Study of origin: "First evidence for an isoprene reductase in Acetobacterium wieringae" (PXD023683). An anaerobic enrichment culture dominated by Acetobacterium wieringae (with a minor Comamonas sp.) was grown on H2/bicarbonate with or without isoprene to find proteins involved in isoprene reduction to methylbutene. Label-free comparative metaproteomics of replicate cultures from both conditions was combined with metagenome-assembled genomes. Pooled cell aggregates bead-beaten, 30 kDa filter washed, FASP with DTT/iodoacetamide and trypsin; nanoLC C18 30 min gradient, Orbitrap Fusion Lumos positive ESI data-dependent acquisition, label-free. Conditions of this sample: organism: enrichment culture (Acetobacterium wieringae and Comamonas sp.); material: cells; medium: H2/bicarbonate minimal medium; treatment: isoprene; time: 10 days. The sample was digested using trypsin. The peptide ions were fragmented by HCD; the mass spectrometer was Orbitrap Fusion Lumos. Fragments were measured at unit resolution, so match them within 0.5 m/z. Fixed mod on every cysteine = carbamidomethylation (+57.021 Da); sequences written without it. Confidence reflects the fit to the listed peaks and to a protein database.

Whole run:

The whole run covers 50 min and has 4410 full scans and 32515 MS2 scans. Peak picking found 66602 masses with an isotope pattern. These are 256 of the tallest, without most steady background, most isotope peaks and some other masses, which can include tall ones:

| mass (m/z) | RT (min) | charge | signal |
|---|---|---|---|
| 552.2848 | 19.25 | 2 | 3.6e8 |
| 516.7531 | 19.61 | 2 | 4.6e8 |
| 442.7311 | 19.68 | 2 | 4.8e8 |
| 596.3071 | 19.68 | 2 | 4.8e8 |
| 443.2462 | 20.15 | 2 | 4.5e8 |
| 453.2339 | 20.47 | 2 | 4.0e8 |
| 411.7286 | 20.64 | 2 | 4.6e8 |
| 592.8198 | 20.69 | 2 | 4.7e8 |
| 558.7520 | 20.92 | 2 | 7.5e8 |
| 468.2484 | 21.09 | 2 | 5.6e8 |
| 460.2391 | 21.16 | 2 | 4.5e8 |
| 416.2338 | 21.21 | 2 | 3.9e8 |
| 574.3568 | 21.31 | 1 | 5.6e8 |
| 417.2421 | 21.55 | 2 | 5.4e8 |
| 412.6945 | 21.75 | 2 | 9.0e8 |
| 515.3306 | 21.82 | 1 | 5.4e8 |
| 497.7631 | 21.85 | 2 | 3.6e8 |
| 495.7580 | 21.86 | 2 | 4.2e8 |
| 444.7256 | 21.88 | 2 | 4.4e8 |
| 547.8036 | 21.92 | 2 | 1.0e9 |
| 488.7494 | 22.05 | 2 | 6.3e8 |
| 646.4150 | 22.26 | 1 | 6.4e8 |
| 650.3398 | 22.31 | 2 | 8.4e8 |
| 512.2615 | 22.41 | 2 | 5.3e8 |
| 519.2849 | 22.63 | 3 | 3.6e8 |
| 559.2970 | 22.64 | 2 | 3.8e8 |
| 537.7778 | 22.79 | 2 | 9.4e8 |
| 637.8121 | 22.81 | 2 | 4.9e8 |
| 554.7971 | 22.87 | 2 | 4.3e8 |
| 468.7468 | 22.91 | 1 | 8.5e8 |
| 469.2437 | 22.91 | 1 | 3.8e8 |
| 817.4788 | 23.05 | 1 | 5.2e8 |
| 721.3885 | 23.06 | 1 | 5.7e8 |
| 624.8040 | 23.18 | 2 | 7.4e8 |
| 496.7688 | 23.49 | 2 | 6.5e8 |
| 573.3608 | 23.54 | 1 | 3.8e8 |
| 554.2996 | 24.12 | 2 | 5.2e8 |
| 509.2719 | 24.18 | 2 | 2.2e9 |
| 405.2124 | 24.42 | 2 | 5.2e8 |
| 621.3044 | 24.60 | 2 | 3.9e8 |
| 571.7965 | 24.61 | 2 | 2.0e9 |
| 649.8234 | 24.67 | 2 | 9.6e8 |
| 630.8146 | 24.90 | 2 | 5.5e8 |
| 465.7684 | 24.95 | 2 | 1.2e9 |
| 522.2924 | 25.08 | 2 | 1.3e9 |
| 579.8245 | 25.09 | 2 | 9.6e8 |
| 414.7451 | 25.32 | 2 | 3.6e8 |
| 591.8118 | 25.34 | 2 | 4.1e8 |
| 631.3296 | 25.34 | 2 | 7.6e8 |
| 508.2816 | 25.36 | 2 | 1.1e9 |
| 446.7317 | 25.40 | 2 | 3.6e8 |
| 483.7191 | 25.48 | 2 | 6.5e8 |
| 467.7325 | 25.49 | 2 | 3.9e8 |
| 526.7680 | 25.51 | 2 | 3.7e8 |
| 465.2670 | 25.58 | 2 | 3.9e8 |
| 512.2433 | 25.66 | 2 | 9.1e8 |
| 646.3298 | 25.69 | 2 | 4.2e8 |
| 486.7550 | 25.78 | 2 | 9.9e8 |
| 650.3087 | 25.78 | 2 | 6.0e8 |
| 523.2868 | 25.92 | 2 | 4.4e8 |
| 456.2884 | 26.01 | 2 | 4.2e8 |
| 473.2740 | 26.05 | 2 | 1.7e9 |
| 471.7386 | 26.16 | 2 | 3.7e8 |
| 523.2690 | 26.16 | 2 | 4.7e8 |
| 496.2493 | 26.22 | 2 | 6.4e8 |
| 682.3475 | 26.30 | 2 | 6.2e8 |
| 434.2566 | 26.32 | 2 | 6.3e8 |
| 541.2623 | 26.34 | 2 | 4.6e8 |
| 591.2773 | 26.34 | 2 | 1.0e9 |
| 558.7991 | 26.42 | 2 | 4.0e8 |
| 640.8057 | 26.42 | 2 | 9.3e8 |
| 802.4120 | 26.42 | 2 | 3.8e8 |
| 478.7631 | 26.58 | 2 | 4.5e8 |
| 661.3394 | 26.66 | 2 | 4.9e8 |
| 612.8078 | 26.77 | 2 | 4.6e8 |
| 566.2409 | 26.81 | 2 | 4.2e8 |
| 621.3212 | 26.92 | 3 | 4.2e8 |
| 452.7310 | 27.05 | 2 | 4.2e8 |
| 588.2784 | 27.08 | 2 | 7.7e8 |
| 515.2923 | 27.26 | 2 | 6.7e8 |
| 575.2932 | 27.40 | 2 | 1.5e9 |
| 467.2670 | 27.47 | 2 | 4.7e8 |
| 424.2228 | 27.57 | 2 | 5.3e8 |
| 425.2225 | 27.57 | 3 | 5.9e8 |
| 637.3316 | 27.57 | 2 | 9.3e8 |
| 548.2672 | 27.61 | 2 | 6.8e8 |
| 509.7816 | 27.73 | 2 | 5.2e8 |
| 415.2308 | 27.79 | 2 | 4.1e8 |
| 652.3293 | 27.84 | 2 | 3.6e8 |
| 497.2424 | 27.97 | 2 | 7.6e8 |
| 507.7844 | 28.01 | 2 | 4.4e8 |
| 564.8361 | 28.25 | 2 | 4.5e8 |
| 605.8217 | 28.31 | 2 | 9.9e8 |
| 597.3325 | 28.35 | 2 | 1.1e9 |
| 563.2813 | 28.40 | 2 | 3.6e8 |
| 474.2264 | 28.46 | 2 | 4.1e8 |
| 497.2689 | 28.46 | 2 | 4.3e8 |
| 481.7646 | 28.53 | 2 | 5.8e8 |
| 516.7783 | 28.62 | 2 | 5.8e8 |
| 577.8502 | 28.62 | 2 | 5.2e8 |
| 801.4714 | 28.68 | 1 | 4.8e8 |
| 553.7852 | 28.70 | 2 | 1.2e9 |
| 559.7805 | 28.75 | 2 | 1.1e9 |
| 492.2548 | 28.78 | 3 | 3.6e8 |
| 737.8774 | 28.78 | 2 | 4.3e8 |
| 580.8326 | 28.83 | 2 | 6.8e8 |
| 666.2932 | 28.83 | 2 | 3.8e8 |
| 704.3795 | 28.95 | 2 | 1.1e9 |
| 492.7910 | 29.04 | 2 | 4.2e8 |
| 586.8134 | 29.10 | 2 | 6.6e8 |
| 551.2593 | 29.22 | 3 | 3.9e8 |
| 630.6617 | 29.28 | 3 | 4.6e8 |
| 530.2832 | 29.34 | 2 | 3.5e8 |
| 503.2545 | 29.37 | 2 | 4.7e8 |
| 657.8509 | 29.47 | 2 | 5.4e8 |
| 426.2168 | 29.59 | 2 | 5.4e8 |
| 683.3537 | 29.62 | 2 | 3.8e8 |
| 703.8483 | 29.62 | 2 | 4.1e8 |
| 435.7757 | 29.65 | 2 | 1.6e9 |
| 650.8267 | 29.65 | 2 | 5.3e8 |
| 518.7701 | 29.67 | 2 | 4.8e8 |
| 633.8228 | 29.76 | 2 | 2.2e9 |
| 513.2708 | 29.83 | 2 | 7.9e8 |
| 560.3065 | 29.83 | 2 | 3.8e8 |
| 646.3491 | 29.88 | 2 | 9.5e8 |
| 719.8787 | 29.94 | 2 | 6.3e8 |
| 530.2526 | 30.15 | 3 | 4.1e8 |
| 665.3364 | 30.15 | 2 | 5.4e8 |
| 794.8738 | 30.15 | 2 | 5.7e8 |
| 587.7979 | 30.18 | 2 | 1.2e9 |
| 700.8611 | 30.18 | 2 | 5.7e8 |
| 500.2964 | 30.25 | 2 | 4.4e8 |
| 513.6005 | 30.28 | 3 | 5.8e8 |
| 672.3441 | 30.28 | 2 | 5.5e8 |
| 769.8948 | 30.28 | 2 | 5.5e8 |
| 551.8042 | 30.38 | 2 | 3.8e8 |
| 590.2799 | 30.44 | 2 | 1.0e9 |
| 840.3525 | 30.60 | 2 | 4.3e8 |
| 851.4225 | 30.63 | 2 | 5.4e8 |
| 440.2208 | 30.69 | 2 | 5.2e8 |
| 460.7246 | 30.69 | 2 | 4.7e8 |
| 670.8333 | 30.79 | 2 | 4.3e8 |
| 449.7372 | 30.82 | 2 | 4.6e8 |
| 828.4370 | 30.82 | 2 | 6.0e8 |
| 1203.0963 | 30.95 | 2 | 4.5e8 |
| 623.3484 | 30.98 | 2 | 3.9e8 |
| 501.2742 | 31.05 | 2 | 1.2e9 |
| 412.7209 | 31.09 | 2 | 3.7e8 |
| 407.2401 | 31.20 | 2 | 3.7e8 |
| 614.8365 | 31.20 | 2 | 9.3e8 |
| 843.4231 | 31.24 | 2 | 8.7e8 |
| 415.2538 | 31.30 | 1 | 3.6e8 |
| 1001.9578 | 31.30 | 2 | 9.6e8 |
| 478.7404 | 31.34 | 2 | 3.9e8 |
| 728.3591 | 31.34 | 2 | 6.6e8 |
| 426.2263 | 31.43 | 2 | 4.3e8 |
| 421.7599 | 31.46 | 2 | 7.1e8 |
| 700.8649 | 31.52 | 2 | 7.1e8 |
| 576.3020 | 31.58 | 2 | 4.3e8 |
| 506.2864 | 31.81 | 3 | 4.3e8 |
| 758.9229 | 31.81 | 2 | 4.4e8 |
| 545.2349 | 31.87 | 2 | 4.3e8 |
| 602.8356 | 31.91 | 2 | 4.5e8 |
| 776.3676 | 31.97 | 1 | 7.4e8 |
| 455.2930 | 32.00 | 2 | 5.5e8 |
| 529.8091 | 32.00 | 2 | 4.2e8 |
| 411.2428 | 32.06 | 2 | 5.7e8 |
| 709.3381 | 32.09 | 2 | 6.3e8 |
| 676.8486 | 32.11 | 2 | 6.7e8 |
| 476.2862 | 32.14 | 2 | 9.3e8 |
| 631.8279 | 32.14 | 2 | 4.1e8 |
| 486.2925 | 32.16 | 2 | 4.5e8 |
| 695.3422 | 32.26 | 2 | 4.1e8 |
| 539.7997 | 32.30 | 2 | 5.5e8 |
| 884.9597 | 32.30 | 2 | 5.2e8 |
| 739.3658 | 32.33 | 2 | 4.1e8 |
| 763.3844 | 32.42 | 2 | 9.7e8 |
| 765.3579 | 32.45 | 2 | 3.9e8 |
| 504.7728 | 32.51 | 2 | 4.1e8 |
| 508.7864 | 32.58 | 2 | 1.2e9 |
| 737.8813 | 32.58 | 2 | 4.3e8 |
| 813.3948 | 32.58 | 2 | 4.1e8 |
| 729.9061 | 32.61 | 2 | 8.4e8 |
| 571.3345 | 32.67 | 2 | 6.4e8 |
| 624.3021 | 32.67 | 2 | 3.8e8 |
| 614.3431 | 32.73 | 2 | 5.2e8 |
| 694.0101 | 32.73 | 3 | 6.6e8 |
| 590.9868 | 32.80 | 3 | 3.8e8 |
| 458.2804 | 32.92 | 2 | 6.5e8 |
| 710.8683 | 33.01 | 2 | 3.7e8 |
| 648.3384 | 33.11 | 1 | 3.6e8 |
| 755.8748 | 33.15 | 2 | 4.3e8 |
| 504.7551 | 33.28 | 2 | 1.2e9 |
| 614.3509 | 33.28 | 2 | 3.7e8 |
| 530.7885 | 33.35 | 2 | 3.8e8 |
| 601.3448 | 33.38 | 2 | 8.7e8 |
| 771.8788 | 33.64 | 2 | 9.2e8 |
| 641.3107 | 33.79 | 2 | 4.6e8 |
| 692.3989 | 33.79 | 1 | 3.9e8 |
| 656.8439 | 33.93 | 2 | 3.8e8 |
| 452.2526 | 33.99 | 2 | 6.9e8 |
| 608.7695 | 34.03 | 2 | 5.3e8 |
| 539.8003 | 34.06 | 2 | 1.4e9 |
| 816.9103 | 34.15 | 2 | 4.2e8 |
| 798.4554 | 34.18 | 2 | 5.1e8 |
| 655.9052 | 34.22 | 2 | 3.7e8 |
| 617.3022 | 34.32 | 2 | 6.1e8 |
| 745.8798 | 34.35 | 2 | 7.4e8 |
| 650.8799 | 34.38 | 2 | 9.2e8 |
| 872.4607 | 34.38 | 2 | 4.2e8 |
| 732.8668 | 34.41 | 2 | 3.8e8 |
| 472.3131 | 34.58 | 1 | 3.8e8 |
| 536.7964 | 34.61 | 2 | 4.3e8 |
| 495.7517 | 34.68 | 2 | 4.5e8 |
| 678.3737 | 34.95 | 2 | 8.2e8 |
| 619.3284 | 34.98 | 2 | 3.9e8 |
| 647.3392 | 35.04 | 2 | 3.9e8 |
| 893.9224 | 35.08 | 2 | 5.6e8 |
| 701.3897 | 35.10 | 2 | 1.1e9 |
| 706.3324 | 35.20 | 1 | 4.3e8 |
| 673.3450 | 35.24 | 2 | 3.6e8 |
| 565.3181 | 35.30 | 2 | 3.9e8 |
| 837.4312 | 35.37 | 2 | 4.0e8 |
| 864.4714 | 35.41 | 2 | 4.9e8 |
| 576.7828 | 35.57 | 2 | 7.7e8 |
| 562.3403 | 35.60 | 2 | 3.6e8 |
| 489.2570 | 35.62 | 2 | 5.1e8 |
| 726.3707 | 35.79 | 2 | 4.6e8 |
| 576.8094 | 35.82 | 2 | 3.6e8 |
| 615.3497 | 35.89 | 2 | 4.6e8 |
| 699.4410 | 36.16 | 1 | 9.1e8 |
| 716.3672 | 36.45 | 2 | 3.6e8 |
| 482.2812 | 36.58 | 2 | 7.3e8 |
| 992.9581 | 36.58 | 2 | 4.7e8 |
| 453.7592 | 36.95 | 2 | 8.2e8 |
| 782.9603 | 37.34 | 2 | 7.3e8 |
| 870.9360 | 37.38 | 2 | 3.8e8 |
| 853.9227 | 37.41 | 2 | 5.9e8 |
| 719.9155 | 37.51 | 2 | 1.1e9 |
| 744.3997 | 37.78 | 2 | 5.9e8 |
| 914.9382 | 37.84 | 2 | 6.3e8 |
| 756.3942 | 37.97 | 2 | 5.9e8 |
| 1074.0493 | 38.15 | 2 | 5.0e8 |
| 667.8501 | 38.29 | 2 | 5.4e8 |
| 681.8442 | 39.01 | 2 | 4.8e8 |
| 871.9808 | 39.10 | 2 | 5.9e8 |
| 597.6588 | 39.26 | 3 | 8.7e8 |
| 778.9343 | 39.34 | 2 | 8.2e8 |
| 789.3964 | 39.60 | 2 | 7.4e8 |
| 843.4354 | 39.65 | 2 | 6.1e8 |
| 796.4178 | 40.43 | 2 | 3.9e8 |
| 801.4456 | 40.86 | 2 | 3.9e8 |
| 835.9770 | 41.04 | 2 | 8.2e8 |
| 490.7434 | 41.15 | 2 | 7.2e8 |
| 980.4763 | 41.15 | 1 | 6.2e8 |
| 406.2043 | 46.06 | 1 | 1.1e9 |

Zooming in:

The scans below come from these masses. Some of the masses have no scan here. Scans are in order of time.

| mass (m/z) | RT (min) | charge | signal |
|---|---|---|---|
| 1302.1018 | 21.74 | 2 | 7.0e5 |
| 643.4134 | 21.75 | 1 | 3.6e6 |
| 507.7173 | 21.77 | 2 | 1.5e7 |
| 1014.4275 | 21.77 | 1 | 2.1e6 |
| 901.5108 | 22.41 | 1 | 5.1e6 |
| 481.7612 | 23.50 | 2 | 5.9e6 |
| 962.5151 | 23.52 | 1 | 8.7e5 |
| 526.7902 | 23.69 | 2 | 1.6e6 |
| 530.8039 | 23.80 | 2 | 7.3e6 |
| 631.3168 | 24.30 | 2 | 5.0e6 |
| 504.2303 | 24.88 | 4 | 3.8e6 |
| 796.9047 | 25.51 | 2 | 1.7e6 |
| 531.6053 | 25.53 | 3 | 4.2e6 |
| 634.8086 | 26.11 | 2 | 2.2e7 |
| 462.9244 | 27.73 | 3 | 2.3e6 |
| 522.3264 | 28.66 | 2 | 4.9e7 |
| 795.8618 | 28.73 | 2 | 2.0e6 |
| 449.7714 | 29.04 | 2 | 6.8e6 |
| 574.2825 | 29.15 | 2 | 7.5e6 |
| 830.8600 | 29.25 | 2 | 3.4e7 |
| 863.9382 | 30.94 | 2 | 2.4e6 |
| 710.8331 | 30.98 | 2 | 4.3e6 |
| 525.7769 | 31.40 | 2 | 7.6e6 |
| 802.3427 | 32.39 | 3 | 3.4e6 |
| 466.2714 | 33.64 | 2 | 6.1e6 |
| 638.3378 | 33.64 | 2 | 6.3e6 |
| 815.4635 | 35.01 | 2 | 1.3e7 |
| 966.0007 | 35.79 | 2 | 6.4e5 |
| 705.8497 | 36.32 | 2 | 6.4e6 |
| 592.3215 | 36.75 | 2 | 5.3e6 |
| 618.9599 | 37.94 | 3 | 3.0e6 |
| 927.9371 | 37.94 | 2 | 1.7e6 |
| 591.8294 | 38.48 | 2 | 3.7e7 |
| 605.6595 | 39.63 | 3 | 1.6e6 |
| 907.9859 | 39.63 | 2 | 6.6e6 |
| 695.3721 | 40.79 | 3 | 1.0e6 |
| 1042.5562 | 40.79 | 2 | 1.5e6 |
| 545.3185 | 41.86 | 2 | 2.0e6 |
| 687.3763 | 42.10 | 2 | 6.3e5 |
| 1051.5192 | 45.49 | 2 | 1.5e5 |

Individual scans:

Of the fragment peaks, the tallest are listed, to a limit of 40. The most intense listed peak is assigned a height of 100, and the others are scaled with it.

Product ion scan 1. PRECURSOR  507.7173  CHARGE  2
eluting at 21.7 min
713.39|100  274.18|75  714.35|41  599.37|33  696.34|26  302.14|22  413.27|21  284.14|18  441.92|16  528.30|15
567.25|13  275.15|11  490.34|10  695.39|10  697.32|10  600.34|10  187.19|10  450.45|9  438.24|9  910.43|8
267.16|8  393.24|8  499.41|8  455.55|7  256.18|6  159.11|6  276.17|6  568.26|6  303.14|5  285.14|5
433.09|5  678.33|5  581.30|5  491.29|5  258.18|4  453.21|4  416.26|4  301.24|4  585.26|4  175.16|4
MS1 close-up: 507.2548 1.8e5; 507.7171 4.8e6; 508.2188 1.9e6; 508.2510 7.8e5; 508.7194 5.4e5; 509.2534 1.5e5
Fragment ions:
imm(W): 159.11
y2-H2O: 258.18
a2: 274.18
y2: 276.17
b2-H2O: 284.14
b2: 302.14
y3: 413.27
b3: 416.26
y7++: 450.45
y4: 528.30
y5-H2O: 581.30
b5-NH3: 585.26
y5: 599.37
y5 iso1: 600.34
y6-H2O: 695.39
y6-NH3: 696.34
y6-NH3 iso1: 697.32
y6: 713.39
y6 iso1: 714.35
Putative peptide: DWNADHEK
Match confidence: 0.99
Other possibilities: n/a

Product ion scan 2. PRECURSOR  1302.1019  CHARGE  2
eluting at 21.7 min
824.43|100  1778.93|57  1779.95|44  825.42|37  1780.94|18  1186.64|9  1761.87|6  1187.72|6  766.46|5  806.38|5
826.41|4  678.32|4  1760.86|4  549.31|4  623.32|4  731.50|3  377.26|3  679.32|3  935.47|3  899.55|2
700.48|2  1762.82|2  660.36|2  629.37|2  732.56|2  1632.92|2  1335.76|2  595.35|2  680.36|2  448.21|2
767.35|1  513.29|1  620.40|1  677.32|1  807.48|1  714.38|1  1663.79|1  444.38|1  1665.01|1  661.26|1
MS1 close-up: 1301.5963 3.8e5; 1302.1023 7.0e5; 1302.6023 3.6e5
Fragment ions: none
Putative peptide: none found

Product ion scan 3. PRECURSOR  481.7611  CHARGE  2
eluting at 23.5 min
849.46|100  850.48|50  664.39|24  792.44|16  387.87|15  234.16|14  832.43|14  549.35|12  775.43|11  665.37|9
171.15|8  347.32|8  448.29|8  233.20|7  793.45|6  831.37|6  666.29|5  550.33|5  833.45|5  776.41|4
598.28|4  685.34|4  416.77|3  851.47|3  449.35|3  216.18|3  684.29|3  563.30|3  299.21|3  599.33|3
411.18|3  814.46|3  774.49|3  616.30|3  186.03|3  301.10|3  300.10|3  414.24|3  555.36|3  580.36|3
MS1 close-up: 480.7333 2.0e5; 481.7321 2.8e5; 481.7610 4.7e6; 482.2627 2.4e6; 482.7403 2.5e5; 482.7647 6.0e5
Fragment ions:
b2: 171.15
y2-H2O: 216.18
y2: 234.16
b3: 299.21
y3: 347.32
y7-H2O++: 387.87
b4: 414.24
y4: 448.29
y5: 549.35
y5 iso1: 550.33
b6-H2O: 598.28
b6: 616.30
y6: 664.39
y6 iso1: 665.37
y7-H2O: 774.49
y7-NH3: 775.43
y7-NH3 iso1: 776.41
y7: 792.44
y7 iso1: 793.45
y8-H2O: 831.37
y8-NH3: 832.43
y8-NH3 iso1: 833.45
y8: 849.46
y8 iso1: 850.48
Putative peptide: IGQDTTLSK
Match confidence: 0.99
Other possibilities: n/a

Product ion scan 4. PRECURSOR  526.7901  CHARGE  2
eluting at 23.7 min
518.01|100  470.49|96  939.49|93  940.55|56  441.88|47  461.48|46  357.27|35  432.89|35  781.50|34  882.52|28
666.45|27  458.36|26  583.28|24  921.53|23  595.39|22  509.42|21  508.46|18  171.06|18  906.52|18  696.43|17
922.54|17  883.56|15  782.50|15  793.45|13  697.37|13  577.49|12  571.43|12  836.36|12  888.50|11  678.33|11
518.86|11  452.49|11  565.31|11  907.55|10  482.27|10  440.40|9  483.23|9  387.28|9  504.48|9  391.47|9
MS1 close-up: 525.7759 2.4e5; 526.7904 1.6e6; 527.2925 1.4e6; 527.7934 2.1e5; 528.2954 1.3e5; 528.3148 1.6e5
Fragment ions:
b2: 171.06
y3: 357.27
b4: 387.28
y7++: 391.47
y8-H2O++: 432.89
y4-H2O or b5-H2O: 440.40
y8++: 441.88
y4: 458.36
y9-H2O++: 461.48
y9++: 470.49
precursor-H2O++: 518.01
y5 or b6: 595.39
y6: 666.45
b7-H2O: 678.33
b7: 696.43
y7: 781.50
y7 iso1: 782.50
b8: 793.45
y8: 882.52
y8 iso1: 883.56
b9-H2O: 888.50
b9: 906.52
b9 iso1: 907.55
y9-H2O: 921.53
y9: 939.49
y9 iso1: 940.55
Putative peptide: IGTDAHTPIK
Match confidence: 0.99
Other possibilities: n/a

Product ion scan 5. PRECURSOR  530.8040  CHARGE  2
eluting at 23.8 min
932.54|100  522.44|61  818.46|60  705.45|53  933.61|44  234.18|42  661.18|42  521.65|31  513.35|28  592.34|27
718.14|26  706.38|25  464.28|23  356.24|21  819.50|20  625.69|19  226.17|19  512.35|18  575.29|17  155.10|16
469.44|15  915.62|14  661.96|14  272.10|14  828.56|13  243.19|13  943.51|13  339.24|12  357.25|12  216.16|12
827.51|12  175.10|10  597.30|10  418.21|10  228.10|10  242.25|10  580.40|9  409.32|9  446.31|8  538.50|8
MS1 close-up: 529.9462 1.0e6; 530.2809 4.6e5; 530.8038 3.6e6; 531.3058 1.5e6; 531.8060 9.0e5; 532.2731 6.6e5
Fragment ions:
y2-H2O: 216.16
b2-NH3: 226.17
y2: 234.18
b2: 243.19
b3-NH3: 339.24
b3: 356.24
y4-H2O: 446.31
y4: 464.28
b4: 469.44
precursor-H2O++: 521.65
y5-NH3: 575.29
b5-NH3: 580.40
y5: 592.34
b5: 597.30
y6: 705.45
y6 iso1: 706.38
y7: 818.46
y7 iso1: 819.50
b7: 827.51
y8: 932.54
y8 iso1: 933.61
Putative peptide: KNILQTESK
Match confidence: 0.99
Other possibilities: n/a

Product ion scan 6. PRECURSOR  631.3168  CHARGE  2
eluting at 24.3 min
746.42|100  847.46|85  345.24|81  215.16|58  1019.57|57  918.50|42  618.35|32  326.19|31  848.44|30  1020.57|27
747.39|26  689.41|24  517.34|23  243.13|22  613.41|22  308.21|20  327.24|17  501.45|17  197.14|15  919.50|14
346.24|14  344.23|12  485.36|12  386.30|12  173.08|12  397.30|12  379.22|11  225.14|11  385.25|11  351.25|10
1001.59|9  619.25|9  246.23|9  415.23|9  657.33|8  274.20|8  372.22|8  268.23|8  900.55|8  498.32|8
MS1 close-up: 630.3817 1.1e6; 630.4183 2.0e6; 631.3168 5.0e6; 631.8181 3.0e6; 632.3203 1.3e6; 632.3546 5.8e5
Fragment ions:
a2: 215.16
b2-H2O: 225.14
b2: 243.13
b3-H2O: 326.19
b3: 344.23
y3: 345.24
b4-H2O: 397.30
b4: 415.23
b5-H2O: 498.32
y11-H2O++: 501.45
y5: 517.34
y6: 618.35
y6 iso1: 619.25
y7: 689.41
y8: 746.42
y8 iso1: 747.39
y9: 847.46
y9 iso1: 848.44
y10-H2O: 900.55
y10: 918.50
y10 iso1: 919.50
y11-H2O: 1001.59
y11: 1019.57
y11 iso1: 1020.57
Putative peptide: ELTATGATGDPTK
Match confidence: 0.99
Other possibilities: n/a

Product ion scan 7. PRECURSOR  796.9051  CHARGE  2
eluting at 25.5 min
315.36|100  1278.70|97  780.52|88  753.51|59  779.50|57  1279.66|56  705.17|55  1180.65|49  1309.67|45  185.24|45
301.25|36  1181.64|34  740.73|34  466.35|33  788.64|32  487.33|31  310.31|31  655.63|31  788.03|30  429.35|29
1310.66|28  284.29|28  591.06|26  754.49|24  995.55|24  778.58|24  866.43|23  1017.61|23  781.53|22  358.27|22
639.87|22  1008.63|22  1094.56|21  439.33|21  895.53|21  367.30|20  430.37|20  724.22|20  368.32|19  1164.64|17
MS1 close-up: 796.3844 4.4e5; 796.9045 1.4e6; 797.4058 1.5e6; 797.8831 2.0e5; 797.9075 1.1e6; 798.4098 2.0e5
Fragment ions:
b2: 185.24
b3: 284.29
y3: 315.36
y8-H2O++: 439.33
y5: 487.33
y11++: 591.06
b12++: 639.87
y12++: 655.63
y13++: 705.17
b14++: 724.22
y14++: 740.73
y7: 780.52
y7 iso1: 781.53
precursor-H2O++: 788.03
y8: 895.53
y9: 1008.63
y11: 1180.65
y11 iso1: 1181.64
b12: 1278.70
b12 iso1: 1279.66
y12: 1309.67
y12 iso1: 1310.66
Putative peptide: LAVEGDLDHRGDPAK
Match confidence: 0.99
Other possibilities: n/a

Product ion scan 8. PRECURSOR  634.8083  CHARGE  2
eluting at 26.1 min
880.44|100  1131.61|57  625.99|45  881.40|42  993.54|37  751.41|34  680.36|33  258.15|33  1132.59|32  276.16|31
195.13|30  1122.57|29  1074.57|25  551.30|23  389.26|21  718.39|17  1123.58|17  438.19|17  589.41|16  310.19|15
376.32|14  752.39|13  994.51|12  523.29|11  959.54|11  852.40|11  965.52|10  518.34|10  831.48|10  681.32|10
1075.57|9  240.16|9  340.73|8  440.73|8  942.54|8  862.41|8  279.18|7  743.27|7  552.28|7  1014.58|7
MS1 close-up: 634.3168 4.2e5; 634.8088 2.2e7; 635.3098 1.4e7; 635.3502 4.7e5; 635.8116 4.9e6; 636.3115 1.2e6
Fragment ions:
b2: 195.13
y2-H2O: 258.15
y2: 276.16
b3: 310.19
b6++: 340.73
b7++: 376.32
y3: 389.26
b4: 438.19
b8++: 440.73
y4: 518.34
a5: 523.29
b5: 551.30
b5 iso1: 552.28
y5: 589.41
precursor-H2O++: 625.99
b6: 680.36
b6 iso1: 681.32
y6: 718.39
b7: 751.41
b7 iso1: 752.39
y7: 831.48
a8: 852.40
b8-H2O: 862.41
b8: 880.44
b8 iso1: 881.40
y8-NH3: 942.54
y8: 959.54
a9: 965.52
b9: 993.54
b9 iso1: 994.51
y9: 1074.57
y9 iso1: 1075.57
b10: 1122.57
b10 iso1: 1123.58
y10: 1131.61
y10 iso1: 1132.59
Putative peptide: HGDQIEAEIEK
Match confidence: 0.99
Other possibilities: n/a

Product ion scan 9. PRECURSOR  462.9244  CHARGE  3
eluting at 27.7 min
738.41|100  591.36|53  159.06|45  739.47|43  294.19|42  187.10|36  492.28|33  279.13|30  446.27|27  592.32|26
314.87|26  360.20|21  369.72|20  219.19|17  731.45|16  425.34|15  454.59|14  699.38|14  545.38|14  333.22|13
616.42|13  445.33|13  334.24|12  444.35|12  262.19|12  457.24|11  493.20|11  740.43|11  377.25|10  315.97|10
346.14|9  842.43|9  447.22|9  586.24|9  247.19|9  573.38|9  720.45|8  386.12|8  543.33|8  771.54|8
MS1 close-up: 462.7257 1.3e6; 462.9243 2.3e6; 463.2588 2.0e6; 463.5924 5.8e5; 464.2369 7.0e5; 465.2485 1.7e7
Fragment ions:
y2: 262.19
b8+++: 314.87
y3: 333.22
b6-H2O++: 377.25
y4: 446.27
y4 iso1: 447.22
precursor-H2O+++: 457.24
b4: 543.33
y5: 545.38
y6: 616.42
y7: 731.45
b6: 771.54
b7: 842.43
Putative peptide: RKEELDAVLADK
Match confidence: 0.98
Other possibilities: n/a

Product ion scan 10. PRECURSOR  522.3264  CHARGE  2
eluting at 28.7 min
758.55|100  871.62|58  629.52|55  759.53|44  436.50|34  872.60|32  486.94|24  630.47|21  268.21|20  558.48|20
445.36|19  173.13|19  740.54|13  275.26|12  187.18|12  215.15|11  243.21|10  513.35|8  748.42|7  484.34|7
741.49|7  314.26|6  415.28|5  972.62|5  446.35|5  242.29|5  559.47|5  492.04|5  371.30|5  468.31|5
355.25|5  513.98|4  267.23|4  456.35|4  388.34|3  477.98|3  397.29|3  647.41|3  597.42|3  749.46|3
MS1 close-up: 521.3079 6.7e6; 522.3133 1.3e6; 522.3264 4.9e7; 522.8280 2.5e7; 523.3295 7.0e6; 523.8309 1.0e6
Fragment ions:
b2: 173.13
b3-H2O: 268.21
y2: 275.26
y3-NH3: 371.30
y3: 388.34
b4-H2O: 397.29
b4: 415.28
y8++: 436.50
y4: 445.36
y4 iso1: 446.35
b5-H2O: 468.31
y9++: 486.94
precursor-H2O++: 513.35
y5: 558.48
y5 iso1: 559.47
y6: 629.52
y6 iso1: 630.47
y7-H2O: 740.54
y7: 758.55
y7 iso1: 759.53
y8: 871.62
y8 iso1: 872.60
y9: 972.62
Putative peptide: ATIEALGLKK
Match confidence: 0.99
Other possibilities: n/a

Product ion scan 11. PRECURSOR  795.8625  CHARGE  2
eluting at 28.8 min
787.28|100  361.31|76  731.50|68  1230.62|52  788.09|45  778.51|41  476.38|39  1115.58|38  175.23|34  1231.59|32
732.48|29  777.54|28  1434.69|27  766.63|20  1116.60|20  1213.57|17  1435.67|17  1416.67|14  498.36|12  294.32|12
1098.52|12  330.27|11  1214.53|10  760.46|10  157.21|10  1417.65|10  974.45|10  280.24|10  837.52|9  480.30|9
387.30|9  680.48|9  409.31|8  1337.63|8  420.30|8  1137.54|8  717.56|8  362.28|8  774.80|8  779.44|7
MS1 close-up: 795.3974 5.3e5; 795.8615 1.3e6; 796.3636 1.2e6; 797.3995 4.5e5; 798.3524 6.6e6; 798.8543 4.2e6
Fragment ions:
y1-H2O: 157.21
y1: 175.23
y3: 361.31
y3 iso1: 362.28
y4: 476.38
precursor-H2O++: 787.28
b7: 837.52
y8: 974.45
b9-NH3: 1098.52
b9: 1115.58
b9 iso1: 1116.60
y9: 1137.54
b10-NH3: 1213.57
b10-NH3 iso1: 1214.53
b10: 1230.62
b10 iso1: 1231.59
y11: 1337.63
b12: 1416.67
y12: 1434.69
y12 iso1: 1435.67
Putative peptide: RPSLYGYYDDGER
Match confidence: 0.99
Other possibilities: n/a

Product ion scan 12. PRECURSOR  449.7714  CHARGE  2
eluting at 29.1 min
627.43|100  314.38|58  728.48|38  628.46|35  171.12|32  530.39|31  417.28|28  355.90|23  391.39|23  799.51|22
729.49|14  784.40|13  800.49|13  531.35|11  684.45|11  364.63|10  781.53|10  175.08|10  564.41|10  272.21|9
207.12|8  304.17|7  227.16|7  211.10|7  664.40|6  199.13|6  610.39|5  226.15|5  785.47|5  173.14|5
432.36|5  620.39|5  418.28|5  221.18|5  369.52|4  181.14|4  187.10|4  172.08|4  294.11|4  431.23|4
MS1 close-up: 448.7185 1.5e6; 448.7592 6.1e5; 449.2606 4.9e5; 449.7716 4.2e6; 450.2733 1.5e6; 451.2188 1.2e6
Fragment ions:
b2: 171.12
y1: 175.08
b3: 272.21
y2: 304.17
y5++: 314.38
y6-H2O++: 355.90
y6++: 364.63
y7-H2O++: 391.39
y3: 417.28
y3 iso1: 418.28
y4: 530.39
y4 iso1: 531.35
y5-NH3: 610.39
y5: 627.43
y5 iso1: 628.46
y6: 728.48
y6 iso1: 729.49
y7-H2O: 781.53
y7: 799.51
y7 iso1: 800.49
Putative peptide: VATPLIER
Match confidence: 0.99
Other possibilities: n/a

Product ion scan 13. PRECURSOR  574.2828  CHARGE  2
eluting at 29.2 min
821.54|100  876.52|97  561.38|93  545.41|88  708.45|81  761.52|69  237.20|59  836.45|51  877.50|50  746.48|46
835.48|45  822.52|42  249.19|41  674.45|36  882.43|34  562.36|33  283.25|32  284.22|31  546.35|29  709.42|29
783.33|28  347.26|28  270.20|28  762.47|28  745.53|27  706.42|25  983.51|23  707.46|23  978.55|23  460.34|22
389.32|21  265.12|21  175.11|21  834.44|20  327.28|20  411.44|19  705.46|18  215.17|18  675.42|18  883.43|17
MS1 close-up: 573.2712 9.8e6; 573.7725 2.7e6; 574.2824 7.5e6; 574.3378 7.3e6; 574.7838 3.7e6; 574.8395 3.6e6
Fragment ions:
y1: 175.11
y3: 347.26
y4: 460.34
y5: 561.38
y5 iso1: 562.36
y6: 674.45
y6 iso1: 675.42
y7: 761.52
y7 iso1: 762.47
y8: 876.52
y8 iso1: 877.50
Putative peptide: GDVDSITIGDR
Match confidence: 0.99
Other possibilities: n/a

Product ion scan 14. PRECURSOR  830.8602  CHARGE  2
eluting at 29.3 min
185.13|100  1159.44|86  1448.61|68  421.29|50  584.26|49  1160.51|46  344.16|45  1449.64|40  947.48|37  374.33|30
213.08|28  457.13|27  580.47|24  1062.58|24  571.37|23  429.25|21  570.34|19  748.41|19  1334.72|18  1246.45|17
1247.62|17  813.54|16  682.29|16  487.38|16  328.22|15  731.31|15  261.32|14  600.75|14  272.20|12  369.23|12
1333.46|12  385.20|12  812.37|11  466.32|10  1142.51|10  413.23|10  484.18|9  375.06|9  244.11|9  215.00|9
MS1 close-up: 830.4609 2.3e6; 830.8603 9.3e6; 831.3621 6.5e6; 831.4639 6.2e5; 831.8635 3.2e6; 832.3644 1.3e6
Fragment ions:
a2: 185.13
b2: 213.08
y2-NH3: 244.11
y2: 261.32
b3: 328.22
y3: 421.29
b5-H2O: 484.18
a6: 571.37
y9++: 580.47
y4: 584.26
y5: 731.31
y7: 947.48
y8: 1062.58
y9-NH3: 1142.51
y9: 1159.44
y9 iso1: 1160.51
y10: 1246.45
y10 iso1: 1247.62
y11: 1333.46
y12: 1448.61
y12 iso1: 1449.64
Putative peptide: LVDSSPDSEFYCNK
Match confidence: 0.99
Other possibilities: n/a

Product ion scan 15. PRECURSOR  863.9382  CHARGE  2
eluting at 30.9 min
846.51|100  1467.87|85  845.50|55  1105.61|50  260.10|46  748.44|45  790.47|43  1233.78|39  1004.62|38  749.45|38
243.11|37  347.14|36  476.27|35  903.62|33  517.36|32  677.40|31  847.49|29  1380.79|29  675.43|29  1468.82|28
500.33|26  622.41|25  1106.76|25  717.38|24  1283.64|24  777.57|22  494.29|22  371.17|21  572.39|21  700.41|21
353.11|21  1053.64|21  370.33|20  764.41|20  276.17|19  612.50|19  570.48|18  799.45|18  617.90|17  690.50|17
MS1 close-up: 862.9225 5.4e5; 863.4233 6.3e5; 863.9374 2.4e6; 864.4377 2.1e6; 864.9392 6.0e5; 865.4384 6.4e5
Fragment ions:
b2-NH3: 243.11
b2: 260.10
b3: 347.14
b4-H2O: 476.27
b4: 494.29
y5-H2O: 572.39
b5: 622.41
y6: 677.40
y7: 790.47
y8: 903.62
y9: 1004.62
y10: 1105.61
y10 iso1: 1106.76
y11: 1233.78
y12: 1380.79
y13: 1467.87
y13 iso1: 1468.82
Putative peptide: MQSFQTTLISEEGKK
Match confidence: 0.99
Other possibilities: n/a

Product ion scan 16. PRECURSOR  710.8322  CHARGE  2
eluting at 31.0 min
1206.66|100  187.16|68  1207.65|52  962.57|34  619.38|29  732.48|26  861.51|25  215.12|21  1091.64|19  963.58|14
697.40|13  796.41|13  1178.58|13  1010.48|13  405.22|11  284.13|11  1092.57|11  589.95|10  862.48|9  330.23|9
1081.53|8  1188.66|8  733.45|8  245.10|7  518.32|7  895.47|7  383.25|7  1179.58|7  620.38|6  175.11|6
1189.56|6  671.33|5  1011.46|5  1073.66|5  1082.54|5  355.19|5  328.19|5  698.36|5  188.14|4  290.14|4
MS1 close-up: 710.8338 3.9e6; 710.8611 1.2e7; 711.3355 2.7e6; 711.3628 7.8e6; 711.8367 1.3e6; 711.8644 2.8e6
Fragment ions:
y1: 175.11
a2: 215.12
y2: 290.14
a4: 383.25
y3: 405.22
y10++: 589.95
y5: 697.40
y5 iso1: 698.36
y6: 796.41
y7: 895.47
y8: 1010.48
y8 iso1: 1011.46
y9: 1081.53
y9 iso1: 1082.54
y10: 1178.58
y10 iso1: 1179.58
Putative peptide: EIPADVVYEDDR
Match confidence: 0.90
Other possibilities: n/a

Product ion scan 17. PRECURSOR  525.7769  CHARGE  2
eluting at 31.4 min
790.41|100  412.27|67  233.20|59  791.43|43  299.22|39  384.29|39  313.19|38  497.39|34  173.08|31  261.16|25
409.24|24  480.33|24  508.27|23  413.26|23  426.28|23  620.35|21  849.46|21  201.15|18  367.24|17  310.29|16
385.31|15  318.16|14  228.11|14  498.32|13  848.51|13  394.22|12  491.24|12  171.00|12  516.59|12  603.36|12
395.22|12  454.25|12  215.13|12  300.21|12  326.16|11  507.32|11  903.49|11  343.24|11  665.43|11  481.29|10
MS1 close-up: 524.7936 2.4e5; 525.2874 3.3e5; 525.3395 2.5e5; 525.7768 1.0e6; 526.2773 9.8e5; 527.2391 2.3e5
Fragment ions:
a2: 233.20
y2 or b2: 261.16
b3: 318.16
y6++: 367.24
y4: 491.24
y5: 620.35
y7: 790.41
y7 iso1: 791.43
y8: 903.49
Putative peptide: FLGIEETNK
Match confidence: 0.99
Other possibilities: n/a

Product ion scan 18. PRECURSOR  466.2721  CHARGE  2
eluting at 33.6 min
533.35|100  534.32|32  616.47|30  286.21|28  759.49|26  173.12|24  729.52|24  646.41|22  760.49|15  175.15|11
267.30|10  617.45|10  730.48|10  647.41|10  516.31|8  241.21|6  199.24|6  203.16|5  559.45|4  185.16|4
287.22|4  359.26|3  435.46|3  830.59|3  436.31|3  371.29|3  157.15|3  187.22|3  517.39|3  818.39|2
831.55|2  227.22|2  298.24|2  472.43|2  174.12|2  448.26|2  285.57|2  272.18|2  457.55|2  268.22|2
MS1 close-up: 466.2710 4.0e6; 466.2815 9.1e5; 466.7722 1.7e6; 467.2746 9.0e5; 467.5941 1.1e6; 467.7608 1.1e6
Fragment ions:
y1-H2O: 157.15
b2: 173.12
y1: 175.15
y4++: 267.30
b3-H2O: 268.22
y2-NH3: 272.18
b3: 286.21
a4: 371.29
y3: 436.31
y4-NH3: 516.31
y4-NH3 iso1: 517.39
y4: 533.35
y4 iso1: 534.32
y5: 646.41
y5 iso1: 647.41
y6: 759.49
y6 iso1: 760.49
y7: 830.59
Putative peptide: TALIPFNR
Match confidence: 0.99
Other possibilities: n/a

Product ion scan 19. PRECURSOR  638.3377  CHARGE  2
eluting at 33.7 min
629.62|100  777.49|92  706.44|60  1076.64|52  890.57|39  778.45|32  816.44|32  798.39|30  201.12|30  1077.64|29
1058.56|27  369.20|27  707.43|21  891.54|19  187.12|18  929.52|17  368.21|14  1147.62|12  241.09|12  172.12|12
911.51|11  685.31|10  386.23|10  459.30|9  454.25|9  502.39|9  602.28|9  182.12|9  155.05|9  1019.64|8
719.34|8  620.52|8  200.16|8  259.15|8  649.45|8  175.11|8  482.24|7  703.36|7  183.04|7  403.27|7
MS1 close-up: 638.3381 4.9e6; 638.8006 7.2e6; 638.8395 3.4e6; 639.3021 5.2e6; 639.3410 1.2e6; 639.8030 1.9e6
Fragment ions:
a2: 172.12
y1: 175.11
b2-H2O: 182.12
b2: 200.16
b4-H2O: 368.21
b4-NH3: 369.20
b4: 386.23
y3: 403.27
b5-NH3: 482.24
y4: 502.39
precursor-H2O++: 629.62
y5: 649.45
y6: 706.44
y6 iso1: 707.43
y7: 777.49
y7 iso1: 778.45
y8: 890.57
y8 iso1: 891.54
y9: 1019.64
y10-H2O: 1058.56
y10: 1076.64
y10 iso1: 1077.64
y11: 1147.62
Putative peptide: QAGEIAGFVVER
Match confidence: 0.99
Other possibilities: n/a

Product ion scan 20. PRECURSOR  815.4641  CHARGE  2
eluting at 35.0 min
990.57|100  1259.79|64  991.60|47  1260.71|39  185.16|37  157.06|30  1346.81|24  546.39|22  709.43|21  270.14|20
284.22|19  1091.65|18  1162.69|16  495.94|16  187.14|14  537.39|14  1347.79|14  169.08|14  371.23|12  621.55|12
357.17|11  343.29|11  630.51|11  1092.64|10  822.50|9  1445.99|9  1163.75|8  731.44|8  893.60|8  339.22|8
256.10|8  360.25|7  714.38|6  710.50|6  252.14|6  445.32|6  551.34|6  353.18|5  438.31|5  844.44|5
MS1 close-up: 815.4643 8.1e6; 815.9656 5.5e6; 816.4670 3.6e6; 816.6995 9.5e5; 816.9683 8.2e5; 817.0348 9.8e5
Fragment ions:
a2: 157.06
b2: 185.16
a3: 256.10
b3: 284.22
a4: 343.29
b4-H2O: 353.18
b4: 371.23
y8-H2O++: 438.31
y9++: 495.94
y10-H2O++: 537.39
y5: 546.39
y12-H2O++: 621.55
y12++: 630.51
y6: 709.43
y6 iso1: 710.50
y14-H2O++: 714.38
y7: 822.50
y8: 893.60
y9: 990.57
y9 iso1: 991.60
y10: 1091.65
y10 iso1: 1092.64
y11: 1162.69
y11 iso1: 1163.75
y12: 1259.79
y12 iso1: 1260.71
y13: 1346.81
y13 iso1: 1347.79
y14: 1445.99
Putative peptide: AIVSPATPAIYSQALK
Match confidence: 0.99
Other possibilities: n/a

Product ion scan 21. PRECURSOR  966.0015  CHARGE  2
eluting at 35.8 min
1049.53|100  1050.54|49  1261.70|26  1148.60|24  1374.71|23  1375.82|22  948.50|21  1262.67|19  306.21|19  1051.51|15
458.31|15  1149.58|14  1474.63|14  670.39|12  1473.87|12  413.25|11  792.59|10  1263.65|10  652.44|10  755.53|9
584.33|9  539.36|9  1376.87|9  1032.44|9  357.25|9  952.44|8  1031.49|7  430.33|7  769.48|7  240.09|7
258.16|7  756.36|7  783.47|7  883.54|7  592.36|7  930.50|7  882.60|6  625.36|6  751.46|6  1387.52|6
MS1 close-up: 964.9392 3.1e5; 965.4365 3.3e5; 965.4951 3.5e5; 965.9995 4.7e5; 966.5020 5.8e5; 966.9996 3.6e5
Fragment ions:
b2-H2O: 240.09
b2: 258.16
y2: 306.21
a4: 430.33
b4: 458.31
b5-H2O: 539.36
y4: 584.33
b6-H2O: 652.44
b6: 670.39
a7: 755.53
y6: 756.36
b7: 783.47
b8: 882.60
y8: 952.44
y9-H2O: 1031.49
y9-NH3: 1032.44
y9: 1049.53
y9 iso1: 1050.54
y10: 1148.60
y10 iso1: 1149.58
y11: 1261.70
y11 iso1: 1262.67
y12: 1374.71
y12 iso1: 1375.82
y13: 1473.87
Putative peptide: EKEAVIIVPPVGDYDMR
Match confidence: 0.99
Other possibilities: n/a

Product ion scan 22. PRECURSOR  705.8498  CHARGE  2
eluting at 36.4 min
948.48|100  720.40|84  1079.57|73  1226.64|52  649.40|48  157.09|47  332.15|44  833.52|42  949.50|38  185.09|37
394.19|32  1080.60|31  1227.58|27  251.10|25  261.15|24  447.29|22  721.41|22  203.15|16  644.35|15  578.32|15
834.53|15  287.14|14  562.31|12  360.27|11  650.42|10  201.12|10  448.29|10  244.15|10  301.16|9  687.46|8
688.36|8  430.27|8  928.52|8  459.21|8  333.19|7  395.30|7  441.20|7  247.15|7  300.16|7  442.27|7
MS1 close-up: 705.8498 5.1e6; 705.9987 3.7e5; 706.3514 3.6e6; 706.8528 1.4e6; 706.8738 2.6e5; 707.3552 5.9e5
Fragment ions:
a2: 157.09
b2: 185.09
y2-NH3: 244.15
y2: 261.15
b3: 332.15
y3: 360.27
y4-NH3: 430.27
y4: 447.29
y5: 562.31
b5: 578.32
y6: 649.40
y6 iso1: 650.42
y7: 720.40
y7 iso1: 721.41
y8: 833.52
y8 iso1: 834.53
y9: 948.48
y9 iso1: 949.50
y10: 1079.57
y10 iso1: 1080.60
y11: 1226.64
y11 iso1: 1227.58
Putative peptide: ALFMDIASDSVNK
Match confidence: 0.99
Other possibilities: n/a

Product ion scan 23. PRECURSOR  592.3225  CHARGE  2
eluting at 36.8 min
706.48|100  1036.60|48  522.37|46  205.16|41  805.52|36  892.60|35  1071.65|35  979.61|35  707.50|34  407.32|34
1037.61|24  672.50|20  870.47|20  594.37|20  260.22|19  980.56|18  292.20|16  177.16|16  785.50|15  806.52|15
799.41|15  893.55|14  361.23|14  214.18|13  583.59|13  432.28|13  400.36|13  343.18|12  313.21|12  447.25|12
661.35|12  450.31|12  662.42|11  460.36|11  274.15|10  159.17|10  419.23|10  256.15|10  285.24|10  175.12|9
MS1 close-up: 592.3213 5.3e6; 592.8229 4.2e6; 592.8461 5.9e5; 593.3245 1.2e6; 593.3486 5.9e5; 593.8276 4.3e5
Fragment ions:
a2: 177.16
b2: 205.16
y2: 260.22
b3-H2O: 274.15
b3: 292.20
b4-H2O: 361.23
y3: 407.32
a5: 450.31
b5-H2O: 460.36
y4: 522.37
precursor-H2O++: 583.59
b7: 662.42
y6: 706.48
y6 iso1: 707.50
y7: 805.52
y7 iso1: 806.52
y8: 892.60
y8 iso1: 893.55
y9: 979.61
y9 iso1: 980.56
y10: 1036.60
b10: 1037.61
Putative peptide: FGSSVIAN(+0.98)FIK
Match confidence: 0.99
Other possibilities: n/a

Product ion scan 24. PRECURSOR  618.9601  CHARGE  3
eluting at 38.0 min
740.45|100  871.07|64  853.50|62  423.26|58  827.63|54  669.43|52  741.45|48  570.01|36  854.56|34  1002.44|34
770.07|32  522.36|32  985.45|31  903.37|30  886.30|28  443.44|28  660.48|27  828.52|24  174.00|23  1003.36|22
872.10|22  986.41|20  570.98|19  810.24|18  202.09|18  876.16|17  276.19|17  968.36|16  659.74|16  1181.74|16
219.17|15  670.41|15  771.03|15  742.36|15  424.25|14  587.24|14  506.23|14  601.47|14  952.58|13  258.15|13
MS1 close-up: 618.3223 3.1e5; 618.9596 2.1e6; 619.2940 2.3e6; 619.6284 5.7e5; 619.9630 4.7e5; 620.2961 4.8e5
Fragment ions:
b2: 202.09
y2-H2O: 258.15
y2: 276.19
y3: 423.26
y3 iso1: 424.25
b8-H2O++: 443.44
y4: 522.36
y11++: 659.74
y5: 669.43
y5 iso1: 670.41
y6: 740.45
y13++: 770.07
y14++: 827.63
y7: 853.50
y7 iso1: 854.56
y15++: 871.07
b8-NH3: 886.30
b8: 903.37
y8: 952.58
b9: 1002.44
b9 iso1: 1003.36
y10: 1181.74
Putative peptide: NSDGYHNDVIAFVFEK
Match confidence: 0.99
Other possibilities: n/a

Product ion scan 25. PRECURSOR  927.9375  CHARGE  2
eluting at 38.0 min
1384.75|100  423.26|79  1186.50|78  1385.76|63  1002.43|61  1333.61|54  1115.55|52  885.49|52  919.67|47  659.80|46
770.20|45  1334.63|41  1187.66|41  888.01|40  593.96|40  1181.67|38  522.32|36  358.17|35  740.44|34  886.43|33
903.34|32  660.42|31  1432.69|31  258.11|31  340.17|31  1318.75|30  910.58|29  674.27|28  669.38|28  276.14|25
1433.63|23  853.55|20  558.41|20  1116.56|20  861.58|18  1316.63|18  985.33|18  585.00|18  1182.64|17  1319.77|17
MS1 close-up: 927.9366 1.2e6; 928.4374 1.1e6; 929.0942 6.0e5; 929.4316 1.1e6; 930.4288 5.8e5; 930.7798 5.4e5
The same neutral mass as scan 24, in a different charge state and at about the same time. The peaks in common include that scan's y2, y3, y4, y5, y6, y7, y10 and y11++.
Fragment ions:
y2: 276.14
y3: 423.26
y4: 522.32
b10++: 558.41
b11-H2O++: 585.00
b11++: 593.96
y11++: 659.80
y5: 669.38
b6: 674.27
y6: 740.44
y7: 853.55
b8: 903.34
b9-NH3: 985.33
b9: 1002.43
b10: 1115.55
b10 iso1: 1116.56
y10: 1181.67
y10 iso1: 1182.64
b11: 1186.50
b11 iso1: 1187.66
b12-NH3: 1316.63
y11: 1318.75
y11 iso1: 1319.77
b12: 1333.61
b12 iso1: 1334.63
b13: 1432.69
b13 iso1: 1433.63
Putative peptide: NSDGYHNDVIAFVFEK
Match confidence: 0.99
Other possibilities: n/a

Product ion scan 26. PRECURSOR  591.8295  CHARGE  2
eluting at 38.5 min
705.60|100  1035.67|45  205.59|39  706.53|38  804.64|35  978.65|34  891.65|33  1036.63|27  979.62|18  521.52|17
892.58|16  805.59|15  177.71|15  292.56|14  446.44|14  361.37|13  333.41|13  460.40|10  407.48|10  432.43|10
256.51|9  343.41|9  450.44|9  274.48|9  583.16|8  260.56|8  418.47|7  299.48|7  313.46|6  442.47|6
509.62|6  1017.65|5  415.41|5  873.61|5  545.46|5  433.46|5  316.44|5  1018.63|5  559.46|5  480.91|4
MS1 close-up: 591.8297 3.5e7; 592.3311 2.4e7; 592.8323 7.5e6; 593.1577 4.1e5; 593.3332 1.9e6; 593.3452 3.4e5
Against scan 23, this peptide measures about 0.99 Da lighter. The peaks in common include scan 23's b3, y2 and y3.
Fragment ions:
y2: 260.56
b3: 292.56
b4-H2O: 361.37
y3: 407.48
y8++: 446.44
a5: 450.44
b5-H2O: 460.40
y9-H2O++: 480.91
y10-H2O++: 509.62
y4: 521.52
precursor-H2O++: 583.16
y6: 705.60
y6 iso1: 706.53
y7: 804.64
y7 iso1: 805.59
y8-H2O: 873.61
y8: 891.65
y8 iso1: 892.58
y9: 978.65
y9 iso1: 979.62
y10-H2O: 1017.65
y10: 1035.67
Putative peptide: FGSSVIANFIK
Match confidence: 0.99
Other possibilities: n/a

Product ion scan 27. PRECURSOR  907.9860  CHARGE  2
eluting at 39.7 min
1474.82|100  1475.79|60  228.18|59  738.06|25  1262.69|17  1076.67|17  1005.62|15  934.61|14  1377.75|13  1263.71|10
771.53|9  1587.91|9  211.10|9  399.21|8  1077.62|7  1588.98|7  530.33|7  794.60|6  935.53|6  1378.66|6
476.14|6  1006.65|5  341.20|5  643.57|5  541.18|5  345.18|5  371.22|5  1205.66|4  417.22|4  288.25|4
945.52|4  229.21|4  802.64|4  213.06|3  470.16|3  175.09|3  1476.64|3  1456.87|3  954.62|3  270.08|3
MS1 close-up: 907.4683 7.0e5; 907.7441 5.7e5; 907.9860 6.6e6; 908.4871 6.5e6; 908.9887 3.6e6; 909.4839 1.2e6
Fragment ions:
y1: 175.09
b2-NH3: 211.10
b2: 228.18
y2: 288.25
b3: 341.20
y3-H2O: 399.21
y3: 417.22
y4: 530.33
y5: 643.57
y13++: 738.06
y6: 771.53
y14++: 794.60
y7: 934.61
y7 iso1: 935.53
y8: 1005.62
y8 iso1: 1006.65
y9: 1076.67
y9 iso1: 1077.62
y10: 1205.66
y11: 1262.69
y11 iso1: 1263.71
y12: 1377.75
y12 iso1: 1378.66
y13-H2O: 1456.87
y13: 1474.82
y13 iso1: 1475.79
y14: 1587.91
y14 iso1: 1588.98
Putative peptide: VQIPDGEAAYQILEIR
Match confidence: 0.99
Other possibilities: n/a

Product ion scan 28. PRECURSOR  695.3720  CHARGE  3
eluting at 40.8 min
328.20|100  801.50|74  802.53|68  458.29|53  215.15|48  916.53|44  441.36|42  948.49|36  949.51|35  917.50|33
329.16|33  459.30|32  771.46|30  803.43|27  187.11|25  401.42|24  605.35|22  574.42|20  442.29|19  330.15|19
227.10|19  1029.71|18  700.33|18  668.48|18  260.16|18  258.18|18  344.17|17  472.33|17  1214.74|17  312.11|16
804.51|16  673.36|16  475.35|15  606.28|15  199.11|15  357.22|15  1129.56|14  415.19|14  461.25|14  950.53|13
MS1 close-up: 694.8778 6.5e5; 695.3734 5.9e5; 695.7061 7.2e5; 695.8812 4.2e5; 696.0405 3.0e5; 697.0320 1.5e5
Fragment ions:
a2: 258.18
b3: 415.19
y4: 461.25
y5: 574.42
y6: 673.36
b6: 700.33
b7: 771.46
y7: 802.53
y7 iso1: 803.43
y8: 916.53
y9: 1029.71
y11: 1214.74
Putative peptide: WVEDAVAVGQLNEVINTVK
Match confidence: 0.99
Other possibilities: n/a

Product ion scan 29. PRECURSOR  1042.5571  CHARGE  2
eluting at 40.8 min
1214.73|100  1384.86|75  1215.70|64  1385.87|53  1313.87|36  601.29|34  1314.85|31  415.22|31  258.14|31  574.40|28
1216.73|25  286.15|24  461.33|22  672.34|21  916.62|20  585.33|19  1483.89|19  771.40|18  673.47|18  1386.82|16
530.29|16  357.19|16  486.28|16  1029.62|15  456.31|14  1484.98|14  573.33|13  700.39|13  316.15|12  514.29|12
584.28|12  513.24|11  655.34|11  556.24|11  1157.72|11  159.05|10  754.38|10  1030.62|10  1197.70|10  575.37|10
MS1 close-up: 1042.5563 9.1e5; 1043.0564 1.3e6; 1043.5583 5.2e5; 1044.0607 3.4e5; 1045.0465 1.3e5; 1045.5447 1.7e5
The same neutral mass as scan 28, in a different charge state and at about the same time. Recurring here: scan 28's b6, b7, y4, y5, y6, y8, y9 and y11.
Fragment ions:
a2: 258.14
b2: 286.15
b3: 415.22
y4: 461.33
b4-NH3: 513.24
b4: 530.29
a5: 573.33
y5: 574.40
y5 iso1: 575.37
b5-NH3: 584.28
b5: 601.29
a6: 672.34
y6: 673.47
b6: 700.39
b7-NH3: 754.38
b7: 771.40
y8: 916.62
y9: 1029.62
y9 iso1: 1030.62
y10: 1157.72
y11-NH3: 1197.70
y11: 1214.73
y11 iso1: 1215.70
y12: 1313.87
y12 iso1: 1314.85
y13: 1384.86
y13 iso1: 1385.87
y14: 1483.89
y14 iso1: 1484.98
Putative peptide: WVEDAVAVGQLNEVINTVK
Match confidence: 0.99
Other possibilities: n/a

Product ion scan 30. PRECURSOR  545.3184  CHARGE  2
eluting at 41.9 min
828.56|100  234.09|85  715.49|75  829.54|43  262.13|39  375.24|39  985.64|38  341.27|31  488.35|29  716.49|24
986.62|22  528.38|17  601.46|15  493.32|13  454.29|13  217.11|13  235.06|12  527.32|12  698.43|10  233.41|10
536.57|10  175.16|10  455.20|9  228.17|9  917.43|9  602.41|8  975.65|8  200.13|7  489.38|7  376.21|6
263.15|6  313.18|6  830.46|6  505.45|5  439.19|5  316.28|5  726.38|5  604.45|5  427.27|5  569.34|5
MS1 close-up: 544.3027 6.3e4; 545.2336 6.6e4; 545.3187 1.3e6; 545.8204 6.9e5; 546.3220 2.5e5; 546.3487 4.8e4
Fragment ions:
a2: 234.09
y2 or b2: 262.13
y3 or b3: 375.24
y4: 488.35
precursor-H2O++: 536.57
y5: 601.46
b5: 602.41
b6-NH3 or y6-NH3: 698.43
y6: 715.49
y6 iso1: 716.49
y7: 828.56
y7 iso1: 829.54
y8: 975.65
Putative peptide: NFLNILLDK
Match confidence: 0.99
Other possibilities: n/a

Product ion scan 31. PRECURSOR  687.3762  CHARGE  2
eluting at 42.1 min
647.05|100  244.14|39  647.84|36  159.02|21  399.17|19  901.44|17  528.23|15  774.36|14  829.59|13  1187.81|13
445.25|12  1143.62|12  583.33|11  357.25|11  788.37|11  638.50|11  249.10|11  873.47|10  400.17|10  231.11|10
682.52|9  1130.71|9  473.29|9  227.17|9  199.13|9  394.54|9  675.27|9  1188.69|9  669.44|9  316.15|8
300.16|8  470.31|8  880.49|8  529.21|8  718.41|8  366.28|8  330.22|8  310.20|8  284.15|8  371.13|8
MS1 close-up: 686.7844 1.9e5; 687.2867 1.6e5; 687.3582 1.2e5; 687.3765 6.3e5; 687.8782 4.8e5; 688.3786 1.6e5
Fragment ions:
y2-NH3: 227.17
b2 or y2: 244.14
b3-NH3: 284.15
y3: 357.25
b4-NH3: 399.17
y4: 470.31
b5-NH3 or y9-H2O++: 528.23
y5: 583.33
y6: 682.52
y7: 829.59
y10: 1130.71
y11: 1187.81
y11 iso1: 1188.69
Putative peptide: WGGDEFVILLPK
Match confidence: 0.99
Other possibilities: n/a

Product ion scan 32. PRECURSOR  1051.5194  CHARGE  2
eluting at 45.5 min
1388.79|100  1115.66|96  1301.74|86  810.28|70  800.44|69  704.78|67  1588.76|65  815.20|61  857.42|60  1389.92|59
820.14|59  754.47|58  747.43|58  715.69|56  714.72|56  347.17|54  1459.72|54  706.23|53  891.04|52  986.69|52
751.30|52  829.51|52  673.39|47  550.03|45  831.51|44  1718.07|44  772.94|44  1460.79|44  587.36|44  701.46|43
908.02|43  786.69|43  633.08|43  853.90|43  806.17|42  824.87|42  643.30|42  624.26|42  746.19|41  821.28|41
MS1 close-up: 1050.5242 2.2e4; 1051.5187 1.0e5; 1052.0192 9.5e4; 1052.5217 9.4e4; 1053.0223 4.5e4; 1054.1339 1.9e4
Fragment ions:
y3: 347.17
b6: 643.30
y6: 673.39
y7: 786.69
y8: 857.42
y9: 986.69
y10: 1115.66
y11: 1301.74
y12: 1388.79
y12 iso1: 1389.92
y13: 1459.72
y13 iso1: 1460.79
y14: 1588.76
Putative peptide: N(+0.98)GVLEEASWEEALNLVAEK
Match confidence: 0.80
Other possibilities: n/a

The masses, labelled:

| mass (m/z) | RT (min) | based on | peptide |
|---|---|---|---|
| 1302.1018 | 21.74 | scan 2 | unknown |
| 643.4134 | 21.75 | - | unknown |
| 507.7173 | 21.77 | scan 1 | DWNADHEK |
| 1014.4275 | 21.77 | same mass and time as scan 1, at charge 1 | DWNADHEK |
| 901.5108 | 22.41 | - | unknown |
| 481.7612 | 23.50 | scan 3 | IGQDTTLSK |
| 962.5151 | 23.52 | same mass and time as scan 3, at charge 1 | IGQDTTLSK |
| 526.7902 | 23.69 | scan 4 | IGTDAHTPIK |
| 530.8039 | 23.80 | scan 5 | KNILQTESK |
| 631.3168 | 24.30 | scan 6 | ELTATGATGDPTK |
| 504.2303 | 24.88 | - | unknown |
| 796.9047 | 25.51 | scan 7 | LAVEGDLDHRGDPAK |
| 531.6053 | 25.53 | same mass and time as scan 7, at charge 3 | LAVEGDLDHRGDPAK |
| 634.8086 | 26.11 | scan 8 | HGDQIEAEIEK |
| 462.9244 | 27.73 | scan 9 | RKEELDAVLADK |
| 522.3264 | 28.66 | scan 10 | ATIEALGLKK |
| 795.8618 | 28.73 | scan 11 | RPSLYGYYDDGER |
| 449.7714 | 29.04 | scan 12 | VATPLIER |
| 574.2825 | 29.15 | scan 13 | GDVDSITIGDR |
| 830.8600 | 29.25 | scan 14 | LVDSSPDSEFYCNK |
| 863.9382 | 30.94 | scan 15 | MQSFQTTLISEEGKK |
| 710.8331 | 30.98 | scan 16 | EIPADVVYEDDR |
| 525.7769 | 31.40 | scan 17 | FLGIEETNK |
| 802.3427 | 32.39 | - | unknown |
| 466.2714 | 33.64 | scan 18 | TALIPFNR |
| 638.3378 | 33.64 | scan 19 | QAGEIAGFVVER |
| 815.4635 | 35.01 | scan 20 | AIVSPATPAIYSQALK |
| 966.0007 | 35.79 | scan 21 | EKEAVIIVPPVGDYDMR |
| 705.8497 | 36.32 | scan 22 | ALFMDIASDSVNK |
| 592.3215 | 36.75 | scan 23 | FGSSVIAN(+0.98)FIK |
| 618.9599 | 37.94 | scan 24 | NSDGYHNDVIAFVFEK |
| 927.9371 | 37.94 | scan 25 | NSDGYHNDVIAFVFEK |
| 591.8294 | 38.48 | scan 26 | FGSSVIANFIK |
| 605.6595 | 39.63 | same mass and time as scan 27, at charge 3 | VQIPDGEAAYQILEIR |
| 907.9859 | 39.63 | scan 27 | VQIPDGEAAYQILEIR |
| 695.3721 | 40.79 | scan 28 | WVEDAVAVGQLNEVINTVK |
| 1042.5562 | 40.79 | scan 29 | WVEDAVAVGQLNEVINTVK |
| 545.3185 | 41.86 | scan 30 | NFLNILLDK |
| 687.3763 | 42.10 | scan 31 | WGGDEFVILLPK |
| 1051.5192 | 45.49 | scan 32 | N(+0.98)GVLEEASWEEALNLVAEK (uncertain) |